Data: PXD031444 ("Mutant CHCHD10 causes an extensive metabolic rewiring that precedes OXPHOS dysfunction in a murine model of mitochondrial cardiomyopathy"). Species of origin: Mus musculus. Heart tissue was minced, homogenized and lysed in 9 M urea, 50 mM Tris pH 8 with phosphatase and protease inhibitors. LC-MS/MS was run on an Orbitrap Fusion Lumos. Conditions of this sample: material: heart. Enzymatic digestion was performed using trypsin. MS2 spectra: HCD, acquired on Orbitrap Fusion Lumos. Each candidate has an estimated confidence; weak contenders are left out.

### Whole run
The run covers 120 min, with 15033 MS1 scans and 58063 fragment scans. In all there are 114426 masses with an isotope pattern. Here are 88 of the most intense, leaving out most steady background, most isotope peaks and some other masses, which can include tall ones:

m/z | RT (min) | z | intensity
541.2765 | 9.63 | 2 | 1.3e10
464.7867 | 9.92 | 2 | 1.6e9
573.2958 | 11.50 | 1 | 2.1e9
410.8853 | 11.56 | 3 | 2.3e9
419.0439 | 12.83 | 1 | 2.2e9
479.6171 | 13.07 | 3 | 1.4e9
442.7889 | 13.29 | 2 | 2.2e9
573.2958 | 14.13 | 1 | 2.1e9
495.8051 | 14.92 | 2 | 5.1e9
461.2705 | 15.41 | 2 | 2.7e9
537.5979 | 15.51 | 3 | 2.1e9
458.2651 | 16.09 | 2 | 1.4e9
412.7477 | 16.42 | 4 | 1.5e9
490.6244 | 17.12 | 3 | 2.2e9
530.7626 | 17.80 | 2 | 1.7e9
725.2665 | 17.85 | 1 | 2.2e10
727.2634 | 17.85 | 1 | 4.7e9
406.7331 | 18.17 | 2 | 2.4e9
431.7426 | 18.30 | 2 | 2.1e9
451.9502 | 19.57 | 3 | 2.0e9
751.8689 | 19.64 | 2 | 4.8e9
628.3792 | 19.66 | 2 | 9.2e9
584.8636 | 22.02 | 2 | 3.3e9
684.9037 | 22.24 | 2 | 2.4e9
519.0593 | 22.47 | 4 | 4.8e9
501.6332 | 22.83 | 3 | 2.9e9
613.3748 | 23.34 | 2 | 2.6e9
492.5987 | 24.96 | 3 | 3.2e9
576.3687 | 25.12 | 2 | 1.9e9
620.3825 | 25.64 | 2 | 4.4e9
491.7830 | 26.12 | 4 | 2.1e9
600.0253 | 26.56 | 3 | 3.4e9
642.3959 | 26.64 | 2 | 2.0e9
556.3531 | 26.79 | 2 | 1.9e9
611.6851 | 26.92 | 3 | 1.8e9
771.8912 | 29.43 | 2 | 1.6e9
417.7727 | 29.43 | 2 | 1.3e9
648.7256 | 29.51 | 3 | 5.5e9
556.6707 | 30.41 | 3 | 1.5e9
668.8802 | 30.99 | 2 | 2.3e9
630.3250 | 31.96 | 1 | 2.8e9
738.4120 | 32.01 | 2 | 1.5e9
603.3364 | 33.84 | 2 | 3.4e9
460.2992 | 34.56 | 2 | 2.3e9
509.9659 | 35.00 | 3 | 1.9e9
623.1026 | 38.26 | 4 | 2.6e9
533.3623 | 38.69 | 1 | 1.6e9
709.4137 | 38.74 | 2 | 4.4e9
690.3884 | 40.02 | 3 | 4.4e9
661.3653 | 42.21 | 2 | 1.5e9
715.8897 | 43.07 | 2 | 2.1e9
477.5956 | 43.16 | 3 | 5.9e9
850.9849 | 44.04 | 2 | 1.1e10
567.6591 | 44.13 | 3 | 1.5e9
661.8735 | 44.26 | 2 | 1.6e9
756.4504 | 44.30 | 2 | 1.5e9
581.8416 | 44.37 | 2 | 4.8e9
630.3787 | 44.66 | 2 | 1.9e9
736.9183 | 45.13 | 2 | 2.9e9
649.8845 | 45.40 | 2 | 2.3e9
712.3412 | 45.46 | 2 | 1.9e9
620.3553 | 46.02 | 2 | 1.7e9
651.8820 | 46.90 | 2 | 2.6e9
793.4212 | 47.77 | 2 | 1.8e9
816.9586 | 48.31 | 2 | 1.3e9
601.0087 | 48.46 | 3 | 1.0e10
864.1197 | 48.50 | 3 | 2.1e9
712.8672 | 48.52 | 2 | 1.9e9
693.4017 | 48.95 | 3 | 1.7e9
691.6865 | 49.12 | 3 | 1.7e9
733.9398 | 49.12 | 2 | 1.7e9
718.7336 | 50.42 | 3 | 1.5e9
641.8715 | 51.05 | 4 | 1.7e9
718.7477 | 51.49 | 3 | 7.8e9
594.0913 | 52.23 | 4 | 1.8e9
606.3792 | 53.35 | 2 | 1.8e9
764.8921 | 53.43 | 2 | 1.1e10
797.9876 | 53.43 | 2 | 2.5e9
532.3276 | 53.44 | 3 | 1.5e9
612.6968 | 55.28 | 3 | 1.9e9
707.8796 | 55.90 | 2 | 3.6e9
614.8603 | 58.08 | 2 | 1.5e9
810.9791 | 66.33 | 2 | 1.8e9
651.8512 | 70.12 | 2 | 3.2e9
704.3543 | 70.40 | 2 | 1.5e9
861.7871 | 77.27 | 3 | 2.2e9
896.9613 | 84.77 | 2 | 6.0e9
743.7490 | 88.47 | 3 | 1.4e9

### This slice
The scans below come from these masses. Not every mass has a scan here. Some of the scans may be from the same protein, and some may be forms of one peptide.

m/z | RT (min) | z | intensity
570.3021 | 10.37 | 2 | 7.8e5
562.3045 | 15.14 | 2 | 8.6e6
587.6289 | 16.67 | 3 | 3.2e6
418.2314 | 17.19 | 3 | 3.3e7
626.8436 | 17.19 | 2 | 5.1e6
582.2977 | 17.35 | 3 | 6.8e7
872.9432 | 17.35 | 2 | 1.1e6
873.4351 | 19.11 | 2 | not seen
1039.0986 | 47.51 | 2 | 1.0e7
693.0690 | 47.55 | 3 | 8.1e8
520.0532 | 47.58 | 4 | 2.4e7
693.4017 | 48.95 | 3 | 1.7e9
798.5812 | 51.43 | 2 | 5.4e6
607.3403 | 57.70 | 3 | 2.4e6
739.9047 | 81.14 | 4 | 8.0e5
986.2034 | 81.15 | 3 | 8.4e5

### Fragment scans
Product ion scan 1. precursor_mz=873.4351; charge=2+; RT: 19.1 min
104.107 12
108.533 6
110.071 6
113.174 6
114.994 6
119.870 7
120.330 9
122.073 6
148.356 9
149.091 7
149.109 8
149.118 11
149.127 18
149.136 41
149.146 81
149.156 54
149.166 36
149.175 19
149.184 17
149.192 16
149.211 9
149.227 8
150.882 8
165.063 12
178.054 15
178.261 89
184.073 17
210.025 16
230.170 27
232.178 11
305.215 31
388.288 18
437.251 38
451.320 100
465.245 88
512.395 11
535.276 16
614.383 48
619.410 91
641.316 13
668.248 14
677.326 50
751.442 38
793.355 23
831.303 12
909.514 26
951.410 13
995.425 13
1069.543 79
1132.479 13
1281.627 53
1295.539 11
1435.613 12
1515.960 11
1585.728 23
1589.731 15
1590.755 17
Peaks accounted for: 451.320 is y1, 465.245 is b1, 1069.543 is y6, 1281.627 is y8, 677.326 is b3, 614.383 is y2, 437.251 is a1, 751.442 is y3, 305.215 is intact tag, 909.514 is y5, 535.276 is y6²⁺, 668.248 is internal-PN(deam)C(cam)GTH, 1132.479 is b7, 641.316 is y8²⁺, 995.425 is b6, 1295.539 is b8, 110.071 is imm(H)
Peptide call: (tmtpro)-C(cam)PN(deam)C(cam)GTHYK(tmtpro) - 99%
Protein: Cytochrome c oxidase subunit 5B, mitochondrial (Cox5b, P19536)

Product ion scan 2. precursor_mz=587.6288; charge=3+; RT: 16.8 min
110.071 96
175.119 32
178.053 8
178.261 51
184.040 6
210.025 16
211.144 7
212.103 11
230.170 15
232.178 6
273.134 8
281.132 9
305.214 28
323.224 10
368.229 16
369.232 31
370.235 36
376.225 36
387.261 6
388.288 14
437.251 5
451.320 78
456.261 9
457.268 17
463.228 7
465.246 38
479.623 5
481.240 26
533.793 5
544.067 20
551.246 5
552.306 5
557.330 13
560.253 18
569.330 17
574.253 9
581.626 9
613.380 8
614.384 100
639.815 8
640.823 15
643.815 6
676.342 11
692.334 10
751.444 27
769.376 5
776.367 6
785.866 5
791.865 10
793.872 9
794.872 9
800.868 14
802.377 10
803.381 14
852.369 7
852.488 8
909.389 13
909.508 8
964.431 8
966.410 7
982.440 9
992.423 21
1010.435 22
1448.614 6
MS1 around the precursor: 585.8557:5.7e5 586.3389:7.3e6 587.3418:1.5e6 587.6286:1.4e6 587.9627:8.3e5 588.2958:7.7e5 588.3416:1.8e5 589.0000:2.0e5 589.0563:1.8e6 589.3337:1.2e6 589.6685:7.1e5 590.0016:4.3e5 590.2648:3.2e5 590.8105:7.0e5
Against scan 1, the neutral mass is about 15.01 Da heavier. Shared peaks include scan 1's b1, y1, y2, y3 and y5. Moved by the same mass: that scan's b3 to 692.334, b6 to 1010.435.
Peaks accounted for: 614.384 is y2, 110.071 is imm(H), 451.320 is y1, 465.246 is b1, 376.225 is y3²⁺, 305.214 is intact tag, 751.444 is y3, 1010.435 is b6, 992.423 is b6-H2O, 909.389 is b5, 692.334 is b3, 574.253 is b7²⁺, 982.440 is a6, 581.626 is p-H2O³⁺, 639.815 is y8-H2O²⁺, 852.488 is y4, 909.508 is y5, 852.369 is b4, 437.251 is a1
Peptide call: (tmtpro)-C(cam)P(ox)NC(cam)GTHYK(tmtpro) - 75%; else other - 25%
Protein: Cytochrome c oxidase subunit 5B, mitochondrial (Cox5b, P19536), if the peptide is right

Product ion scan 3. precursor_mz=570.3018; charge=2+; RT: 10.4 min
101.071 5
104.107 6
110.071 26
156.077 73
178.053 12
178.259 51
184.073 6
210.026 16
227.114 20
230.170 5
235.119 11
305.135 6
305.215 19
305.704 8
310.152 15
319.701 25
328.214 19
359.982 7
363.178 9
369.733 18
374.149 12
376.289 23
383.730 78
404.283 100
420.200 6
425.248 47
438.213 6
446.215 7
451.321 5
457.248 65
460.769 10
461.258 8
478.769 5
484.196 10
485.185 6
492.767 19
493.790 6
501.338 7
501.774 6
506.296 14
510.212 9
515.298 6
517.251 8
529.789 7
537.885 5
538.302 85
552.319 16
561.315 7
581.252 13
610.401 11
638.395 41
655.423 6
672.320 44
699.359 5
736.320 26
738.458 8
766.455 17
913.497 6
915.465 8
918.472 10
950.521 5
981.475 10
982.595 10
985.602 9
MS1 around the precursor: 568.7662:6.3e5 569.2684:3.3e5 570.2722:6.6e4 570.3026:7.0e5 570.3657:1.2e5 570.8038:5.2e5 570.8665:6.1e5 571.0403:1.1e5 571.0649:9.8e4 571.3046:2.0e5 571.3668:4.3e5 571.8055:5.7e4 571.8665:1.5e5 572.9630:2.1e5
Peaks accounted for: 404.283 is b1, 538.302 is p-CH4SO²⁺, 383.730 is b4²⁺, 156.077 is y1, 457.248 is b5²⁺, 672.320 is y6-CH4SO, 638.395 is b3, 736.320 is y6, 110.071 is imm(H), 376.289 is a1, 227.114 is y2, 492.767 is b6²⁺, 305.215 is intact tag, 766.455 is b4, 310.152 is y3-CH4SO, 581.252 is internal-PHQM(ox)A, 374.149 is y3, 610.401 is a3, 235.119 is internal-PH, 484.196 is y4-H2O, 363.178 is internal-PHQ, 510.212 is internal-PHQM(ox), 738.458 is a4, 501.338 is b2, 485.185 is y4-NH3, 913.497 is b5, 438.213 is y4-CH4SO, 101.071 is imm(Q)
Peptide call: (tmtpro)-VPHQM(ox)AH - 99%
Protein: Cytochrome c oxidase subunit 5B, mitochondrial (Cox5b, P19536)

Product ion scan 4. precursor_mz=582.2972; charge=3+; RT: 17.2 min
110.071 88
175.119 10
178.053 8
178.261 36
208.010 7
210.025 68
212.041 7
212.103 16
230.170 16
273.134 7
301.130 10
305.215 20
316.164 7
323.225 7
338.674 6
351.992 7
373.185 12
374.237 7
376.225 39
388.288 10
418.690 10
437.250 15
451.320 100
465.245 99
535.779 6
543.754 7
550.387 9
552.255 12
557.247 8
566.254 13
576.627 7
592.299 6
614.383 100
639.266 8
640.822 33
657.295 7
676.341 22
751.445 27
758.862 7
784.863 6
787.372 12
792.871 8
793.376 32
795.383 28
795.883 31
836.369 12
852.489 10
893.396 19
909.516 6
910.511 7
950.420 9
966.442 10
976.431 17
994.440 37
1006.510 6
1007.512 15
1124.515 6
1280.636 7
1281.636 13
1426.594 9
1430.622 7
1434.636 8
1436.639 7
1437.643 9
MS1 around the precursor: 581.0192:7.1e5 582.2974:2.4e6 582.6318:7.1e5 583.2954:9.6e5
Relative to scan 1, the neutral mass is about 0.99 Da lighter. Recurring here: that scan's b1, y1, y2, y3 and y5. Shifted by that mass, divided by the ion's charge: scan 1's b3 to 676.341, b6 to 994.440, y8 to 1280.636, y8²⁺ to 640.822.
Peaks accounted for: 614.383 is y2, 451.320 is y1, 465.245 is b1, 110.071 is imm(H), 376.225 is y3²⁺, 994.440 is b6, 640.822 is y8²⁺, 751.445 is y3, 676.341 is b3, 305.215 is intact tag, 893.396 is b5, 976.431 is b6-H2O, 212.103 is internal-PN, 437.250 is a1, 566.254 is b7²⁺, 836.369 is b4, 966.442 is a6, 852.489 is y4, 301.130 is internal-HY, 639.266 is b8-NH3²⁺, 557.247 is b7-H2O²⁺, 576.627 is p-NH3³⁺, 1280.636 is y8, 273.134 is internal-HY-CO, 592.299 is y7²⁺, 909.516 is y5
Peptide call: (tmtpro)-C(cam)PNC(cam)GTHYK(tmtpro) - 99%
Protein: Cytochrome c oxidase subunit 5B, mitochondrial (Cox5b, P19536)

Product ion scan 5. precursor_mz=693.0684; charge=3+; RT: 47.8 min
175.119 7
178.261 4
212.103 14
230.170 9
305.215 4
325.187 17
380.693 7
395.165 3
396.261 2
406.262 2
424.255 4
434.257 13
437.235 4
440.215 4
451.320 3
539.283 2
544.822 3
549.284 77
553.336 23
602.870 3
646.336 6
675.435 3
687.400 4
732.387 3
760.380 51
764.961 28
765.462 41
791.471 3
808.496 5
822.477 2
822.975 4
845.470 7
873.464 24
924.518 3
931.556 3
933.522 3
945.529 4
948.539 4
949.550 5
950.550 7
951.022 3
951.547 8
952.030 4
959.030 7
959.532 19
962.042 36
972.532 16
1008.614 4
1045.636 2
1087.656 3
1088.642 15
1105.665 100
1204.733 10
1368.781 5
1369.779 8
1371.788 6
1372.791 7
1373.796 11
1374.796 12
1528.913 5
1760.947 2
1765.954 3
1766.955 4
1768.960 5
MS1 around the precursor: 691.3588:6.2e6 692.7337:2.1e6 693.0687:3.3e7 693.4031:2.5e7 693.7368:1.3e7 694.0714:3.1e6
Peaks accounted for: 1105.665 is y7, 549.284 is b2, 760.380 is b4, 765.462 is y11²⁺ 13C, 764.961 is y11²⁺, 873.464 is b5, 553.336 is y7²⁺, 325.187 is internal-PNL, 972.532 is b6, 1088.642 is y7-NH3, 212.103 is internal-PN, 434.257 is b1, 1204.733 is y8, 175.119 is y1, 845.470 is a5, 646.336 is b3, 1528.913 is y11, 808.496 is y4, 822.975 is y12²⁺ 13C, 424.255 is internal-PNLV, 1008.614 is y6, 305.215 is intact tag, 440.215 is internal-DPNL, 1087.656 is y7-H2O, 602.870 is y8²⁺, 544.822 is y7-NH3²⁺, 791.471 is y4-NH3, 732.387 is a4, 931.556 is internal-PSISNK(tmtpro), 822.477 is y12²⁺, 406.262 is a1
Peptide call: (tmtpro)-EDPNLVPSISNK(tmtpro)R - 99%
Protein: Cytochrome c oxidase subunit 5B, mitochondrial (Cox5b, P19536)

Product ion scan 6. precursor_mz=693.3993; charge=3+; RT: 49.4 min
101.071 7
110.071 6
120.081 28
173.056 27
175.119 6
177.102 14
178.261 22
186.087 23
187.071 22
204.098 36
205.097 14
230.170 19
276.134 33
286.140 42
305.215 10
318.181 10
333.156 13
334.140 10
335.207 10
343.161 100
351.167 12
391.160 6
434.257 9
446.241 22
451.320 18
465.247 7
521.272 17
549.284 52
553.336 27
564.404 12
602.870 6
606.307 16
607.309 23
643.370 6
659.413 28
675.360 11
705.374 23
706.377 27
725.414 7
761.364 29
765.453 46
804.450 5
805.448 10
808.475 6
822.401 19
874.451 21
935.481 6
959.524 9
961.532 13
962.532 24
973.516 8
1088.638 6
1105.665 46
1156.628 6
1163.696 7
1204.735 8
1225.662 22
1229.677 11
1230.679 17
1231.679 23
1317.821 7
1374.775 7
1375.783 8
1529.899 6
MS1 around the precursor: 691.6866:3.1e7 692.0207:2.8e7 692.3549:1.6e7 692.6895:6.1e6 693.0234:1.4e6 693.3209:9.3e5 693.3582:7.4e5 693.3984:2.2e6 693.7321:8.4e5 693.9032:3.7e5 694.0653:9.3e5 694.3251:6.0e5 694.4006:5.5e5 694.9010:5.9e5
Relative to scan 5, the neutral mass is about 0.99 Da heavier. The peaks in common include scan 5's b1, b2, y1, y7, y7²⁺, y8 and y8²⁺. Moved by the same mass, divided by the ion's charge: scan 5's b4 to 761.364, b5 to 874.451, b6 to 973.516, y11 to 1529.899, y11²⁺ to 765.453.
Peaks accounted for: 549.284 is b2, 1105.665 is y7, 765.453 is y11²⁺, 761.364 is b4, 659.413 is y9²⁺, 553.336 is y7²⁺, 874.451 is b5, 305.215 is intact tag, 434.257 is b1, 1204.735 is y8, 973.516 is b6, 1317.821 is y9, 1088.638 is y7-NH3, 602.870 is y8²⁺, 175.119 is y1, 1529.899 is y11
Peptide call: (tmtpro)-EDPN(deam)LVPSISNK(tmtpro)R - 98%
Protein: Cytochrome c oxidase subunit 5B, mitochondrial (Cox5b, P19536)

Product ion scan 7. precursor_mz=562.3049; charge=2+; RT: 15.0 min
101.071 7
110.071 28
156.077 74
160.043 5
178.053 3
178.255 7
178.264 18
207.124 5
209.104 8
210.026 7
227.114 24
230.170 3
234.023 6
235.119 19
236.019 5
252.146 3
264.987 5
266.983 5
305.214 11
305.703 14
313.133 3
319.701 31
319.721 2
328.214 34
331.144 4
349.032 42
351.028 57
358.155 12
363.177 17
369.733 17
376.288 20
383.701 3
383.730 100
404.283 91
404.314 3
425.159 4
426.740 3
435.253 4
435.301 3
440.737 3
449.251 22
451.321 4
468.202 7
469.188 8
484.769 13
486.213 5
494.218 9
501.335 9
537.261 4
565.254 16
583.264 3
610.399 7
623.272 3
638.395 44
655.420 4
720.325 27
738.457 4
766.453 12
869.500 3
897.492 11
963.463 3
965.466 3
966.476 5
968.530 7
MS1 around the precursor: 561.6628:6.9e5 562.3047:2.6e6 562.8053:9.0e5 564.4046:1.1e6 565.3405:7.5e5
Relative to scan 3, the neutral mass is about 15.99 Da lighter. Shared peaks include scan 3's b1, b2, b3, b4, b4²⁺, y1 and y2. Moved by the same mass, divided by the ion's charge: that scan's b5 to 897.492, b5²⁺ to 449.251, b6²⁺ to 484.769, y3 to 358.155, y6 to 720.325.
Peaks accounted for: 383.730 is b4²⁺, 404.283 is b1, 156.077 is y1, 638.395 is b3, 110.071 is imm(H), 720.325 is y6, 227.114 is y2, 449.251 is b5²⁺, 376.288 is a1, 235.119 is internal-PH, 363.177 is internal-PHQ, 565.254 is internal-PHQMA, 484.769 is b6²⁺, 358.155 is y3, 766.453 is b4, 305.214 is intact tag, 897.492 is b5, 501.335 is b2, 494.218 is internal-PHQM, 469.188 is y4-NH3, 209.104 is y2-H2O, 101.071 is imm(Q), 468.202 is y4-H2O, 968.530 is b6, 610.399 is a3, 207.124 is internal-PH-CO, 486.213 is y4, 738.457 is a4, 331.144 is internal-QMA, 623.272 is y5, 869.500 is a5, 440.737 is b5-NH3²⁺
Peptide call: (tmtpro)-VPHQMAH - 99%
Protein: Cytochrome c oxidase subunit 5B, mitochondrial (Cox5b, P19536)

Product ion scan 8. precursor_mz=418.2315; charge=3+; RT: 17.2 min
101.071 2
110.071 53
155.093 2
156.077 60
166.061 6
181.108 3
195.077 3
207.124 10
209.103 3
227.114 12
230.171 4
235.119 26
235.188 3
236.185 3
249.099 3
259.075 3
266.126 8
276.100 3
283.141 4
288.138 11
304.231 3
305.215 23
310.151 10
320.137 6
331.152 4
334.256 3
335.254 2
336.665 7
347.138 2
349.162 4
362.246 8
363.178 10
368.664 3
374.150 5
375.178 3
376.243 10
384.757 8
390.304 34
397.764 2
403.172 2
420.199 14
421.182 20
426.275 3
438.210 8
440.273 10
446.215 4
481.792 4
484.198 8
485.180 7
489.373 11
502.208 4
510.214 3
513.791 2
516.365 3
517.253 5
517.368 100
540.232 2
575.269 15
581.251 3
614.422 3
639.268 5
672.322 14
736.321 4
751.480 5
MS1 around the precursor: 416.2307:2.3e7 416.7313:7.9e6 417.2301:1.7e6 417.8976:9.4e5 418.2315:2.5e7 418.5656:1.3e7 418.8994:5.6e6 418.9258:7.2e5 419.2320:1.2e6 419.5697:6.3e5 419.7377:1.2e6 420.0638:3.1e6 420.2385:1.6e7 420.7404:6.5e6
Against scan 3, this peptide measures about 113.08 Da heavier. Shared peaks include scan 3's y1, y2, y3 and y6. Moved by the same mass, divided by the ion's charge: that scan's b1 to 517.368 (b2 here), b2 to 614.422 (b3 here), b3 to 751.480 (b4 here), b4²⁺ to 440.273 (b5²⁺ here), b5²⁺ to 513.791 (b6²⁺ here).
Peaks accounted for: 517.368 is b2, 156.077 is y1, 110.071 is imm(H), 390.304 is a1, 235.119 is internal-PH, 305.215 is intact tag, 575.269 is y5-CH4SO, 672.322 is y6-CH4SO, 227.114 is y2, 288.138 is y5-CH4SO²⁺, 489.373 is a2, 376.243 is b4²⁺, 440.273 is b5²⁺, 207.124 is internal-PH-CO, 363.178 is internal-PHQ, 310.151 is y3-CH4SO, 484.198 is y4-H2O, 438.210 is y4-CH4SO, 266.126 is internal-HQ, 485.180 is y4-NH3, 336.665 is y6-CH4SO²⁺, 320.137 is y5²⁺, 374.150 is y3, 639.268 is y5, 751.480 is b4, 736.321 is y6, 502.208 is y4, 209.103 is y2-H2O, 614.422 is b3, 581.251 is internal-PHQM(ox)A, 510.214 is internal-PHQM(ox), 276.100 is internal-QM(ox), 368.664 is y6²⁺, 347.138 is internal-QM(ox)A, 513.791 is b6²⁺, 101.071 is imm(Q)
Peptide call: (tmtpro)-LVPHQM(ox)AH - 99%
Protein: Cytochrome c oxidase subunit 5B, mitochondrial (Cox5b, P19536)

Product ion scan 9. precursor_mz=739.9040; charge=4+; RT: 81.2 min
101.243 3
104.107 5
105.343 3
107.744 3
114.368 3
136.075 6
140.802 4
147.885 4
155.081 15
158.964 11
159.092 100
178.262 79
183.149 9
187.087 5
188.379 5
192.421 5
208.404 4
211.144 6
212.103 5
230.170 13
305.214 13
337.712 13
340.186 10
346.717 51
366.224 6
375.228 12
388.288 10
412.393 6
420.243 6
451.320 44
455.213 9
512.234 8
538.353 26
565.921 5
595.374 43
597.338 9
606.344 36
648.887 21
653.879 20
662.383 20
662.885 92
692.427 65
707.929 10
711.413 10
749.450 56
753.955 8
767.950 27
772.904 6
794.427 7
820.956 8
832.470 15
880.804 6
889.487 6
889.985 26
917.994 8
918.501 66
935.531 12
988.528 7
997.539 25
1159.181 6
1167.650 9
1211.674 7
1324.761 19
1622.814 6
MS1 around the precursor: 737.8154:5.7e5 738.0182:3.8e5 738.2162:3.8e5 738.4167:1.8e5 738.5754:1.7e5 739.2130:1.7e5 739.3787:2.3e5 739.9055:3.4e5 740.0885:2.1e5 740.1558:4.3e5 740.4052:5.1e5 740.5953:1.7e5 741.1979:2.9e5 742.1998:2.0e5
Peaks accounted for: 159.092 is imm(W), 662.885 is b6²⁺, 918.501 is b11²⁺, 692.427 is y4, 749.450 is y5, 346.717 is y4²⁺, 451.320 is y1, 595.374 is y3, 606.344 is b5²⁺, 767.950 is b8²⁺, 889.985 is b10²⁺, 538.353 is y2, 653.879 is b6-H2O²⁺, 1324.761 is b6, 832.470 is b9²⁺, 155.081 is internal-GP, 337.712 is y4-H2O²⁺, 305.214 is intact tag, 375.228 is y5²⁺, 935.531 is y6, 340.186 is internal-PLE, 711.413 is b7²⁺, 183.149 is internal-LP-CO, 597.338 is b5-H2O²⁺, 455.213 is internal-PLED, 512.234 is internal-PLEDG, 1211.674 is b5, 420.243 is b1, 366.224 is y5-H2O²⁺, 211.144 is internal-LP, 212.103 is internal-GPG
Peptide call: (tmtpro)-DK(tmtpro)EETLPLEDGWWGPGSK(tmtpro) - 99%
Protein: Epoxide hydrolase 1 (Ephx1, Q9D379)

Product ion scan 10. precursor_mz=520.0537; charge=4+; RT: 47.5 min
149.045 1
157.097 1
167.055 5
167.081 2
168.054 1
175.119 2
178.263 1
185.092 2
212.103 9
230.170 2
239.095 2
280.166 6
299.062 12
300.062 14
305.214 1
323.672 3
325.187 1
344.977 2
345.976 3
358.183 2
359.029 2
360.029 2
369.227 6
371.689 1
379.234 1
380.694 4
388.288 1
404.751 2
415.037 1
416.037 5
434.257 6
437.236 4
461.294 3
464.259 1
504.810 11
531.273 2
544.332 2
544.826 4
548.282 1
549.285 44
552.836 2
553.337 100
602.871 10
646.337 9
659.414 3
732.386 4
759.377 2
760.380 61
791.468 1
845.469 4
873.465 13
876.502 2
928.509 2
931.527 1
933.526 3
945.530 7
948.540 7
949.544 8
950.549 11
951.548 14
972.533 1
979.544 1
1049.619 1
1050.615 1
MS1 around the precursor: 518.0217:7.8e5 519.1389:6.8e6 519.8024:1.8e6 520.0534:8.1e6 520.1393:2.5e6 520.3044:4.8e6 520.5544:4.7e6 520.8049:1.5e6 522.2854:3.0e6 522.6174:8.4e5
The same neutral mass as scan 5, at another charge and at about the same time. Shared peaks include that scan's b2, b3, b4, b5, b6, y1, y7²⁺ and y8²⁺.
Peaks accounted for: 553.337 is y7²⁺, 760.380 is b4, 549.285 is b2, 873.465 is b5, 504.810 is y6²⁺, 602.871 is y8²⁺, 646.337 is b3, 212.103 is internal-PN, 369.227 is y7³⁺, 434.257 is b1, 732.386 is a4, 845.469 is a5, 544.826 is y7-NH3²⁺, 461.294 is y5²⁺, 659.414 is y9²⁺, 175.119 is y1, 531.273 is b2-H2O, 544.332 is y7-H2O²⁺, 185.092 is internal-PS, 404.751 is y4²⁺, 167.081 is internal-PS-H2O, 791.468 is y4-NH3, 305.214 is intact tag, 157.097 is internal-PS-CO, 972.533 is b6, 325.187 is internal-PNL
Peptide call: (tmtpro)-EDPNLVPSISNK(tmtpro)R - 99%
Protein: Cytochrome c oxidase subunit 5B, mitochondrial (Cox5b, P19536)

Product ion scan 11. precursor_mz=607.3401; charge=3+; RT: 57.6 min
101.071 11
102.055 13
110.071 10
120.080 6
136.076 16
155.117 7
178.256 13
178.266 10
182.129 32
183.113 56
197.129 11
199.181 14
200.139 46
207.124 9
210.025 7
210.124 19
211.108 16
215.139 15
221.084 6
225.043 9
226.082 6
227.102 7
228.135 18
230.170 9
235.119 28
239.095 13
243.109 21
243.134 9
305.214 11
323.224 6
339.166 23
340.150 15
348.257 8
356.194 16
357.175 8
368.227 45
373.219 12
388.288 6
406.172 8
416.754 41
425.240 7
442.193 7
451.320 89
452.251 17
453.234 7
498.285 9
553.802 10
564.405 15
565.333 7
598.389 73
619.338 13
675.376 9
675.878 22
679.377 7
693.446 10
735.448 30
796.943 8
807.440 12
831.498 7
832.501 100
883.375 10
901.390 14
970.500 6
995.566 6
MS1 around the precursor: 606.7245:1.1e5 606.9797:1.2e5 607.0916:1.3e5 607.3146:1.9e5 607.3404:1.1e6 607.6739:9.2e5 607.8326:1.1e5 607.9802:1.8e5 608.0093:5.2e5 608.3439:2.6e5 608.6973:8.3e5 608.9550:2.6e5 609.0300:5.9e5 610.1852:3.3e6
Peaks accounted for: 832.501 is y4, 451.320 is y1, 598.389 is y2, 200.139 is a2, 368.227 is y3²⁺, 416.754 is y4²⁺, 735.448 is y3, 235.119 is internal-PH, 339.166 is b3-H2O, 675.878 is y8²⁺, 243.109 is internal-NQ, 210.124 is b2-H2O, 228.135 is b2, 452.251 is b4-H2O, 211.108 is b2-NH3, 136.076 is imm(Y), 356.194 is internal-LNQ, 215.139 is internal-EI-CO, 340.150 is b3-NH3, 102.055 is imm(E), 619.338 is y7²⁺, 807.440 is b7-H2O, 101.071 is a1, 305.214 is intact tag, 110.071 is imm(H), 553.802 is y6-NH3²⁺, 498.285 is y5²⁺, 207.124 is internal-PH-CO, 243.134 is internal-EI, 357.175 is b3, 406.172 is internal-NQY, 796.943 is y10²⁺, 565.333 is b5-H2O, 679.377 is b6-H2O, 453.234 is b4-NH3, 970.500 is b8-H2O, 995.566 is y5, 120.080 is imm(F)
Peptide call: QVEILNQYPHFK(tmtpro) - 99%
Protein: Epoxide hydrolase 1 (Ephx1, Q9D379)

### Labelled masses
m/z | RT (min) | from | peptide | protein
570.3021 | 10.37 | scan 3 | (tmtpro)-VPHQM(ox)AH | Cox5b
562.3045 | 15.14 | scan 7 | (tmtpro)-VPHQMAH | Cox5b
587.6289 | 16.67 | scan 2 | (tmtpro)-C(cam)P(ox)NC(cam)GTHYK(tmtpro) (uncertain) | Cox5b, if the peptide is right
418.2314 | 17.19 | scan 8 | (tmtpro)-LVPHQM(ox)AH | Cox5b
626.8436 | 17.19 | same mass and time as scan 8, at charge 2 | (tmtpro)-LVPHQM(ox)AH | Cox5b
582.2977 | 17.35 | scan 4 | (tmtpro)-C(cam)PNC(cam)GTHYK(tmtpro) | Cox5b
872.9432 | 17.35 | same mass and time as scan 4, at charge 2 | (tmtpro)-C(cam)PNC(cam)GTHYK(tmtpro) | Cox5b
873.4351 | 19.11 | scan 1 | (tmtpro)-C(cam)PN(deam)C(cam)GTHYK(tmtpro) | Cox5b
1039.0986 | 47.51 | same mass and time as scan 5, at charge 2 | (tmtpro)-EDPNLVPSISNK(tmtpro)R | Cox5b
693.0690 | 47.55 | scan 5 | (tmtpro)-EDPNLVPSISNK(tmtpro)R | Cox5b
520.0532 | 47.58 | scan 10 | (tmtpro)-EDPNLVPSISNK(tmtpro)R | Cox5b
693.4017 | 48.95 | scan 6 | (tmtpro)-EDPN(deam)LVPSISNK(tmtpro)R | Cox5b
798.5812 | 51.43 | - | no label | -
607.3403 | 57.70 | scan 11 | QVEILNQYPHFK(tmtpro) | Ephx1
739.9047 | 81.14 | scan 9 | (tmtpro)-DK(tmtpro)EETLPLEDGWWGPGSK(tmtpro) | Ephx1
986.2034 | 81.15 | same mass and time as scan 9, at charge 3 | (tmtpro)-DK(tmtpro)EETLPLEDGWWGPGSK(tmtpro) | Ephx1

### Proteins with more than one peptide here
- Scans 1, 3, 4, 5, 6, 7, 8 and 10: 4 peptides of Cytochrome c oxidase subunit 5B, mitochondrial (Cox5b, P19536). These scans cover residues 74-86 and 112-128 of its 128 residues. Scan 2 may belong here too.
- Scans 9 and 11: 2 peptides of Epoxide hydrolase 1 (Ephx1, Q9D379). These scans cover residues 22-39 and 106-117 of its 455 residues.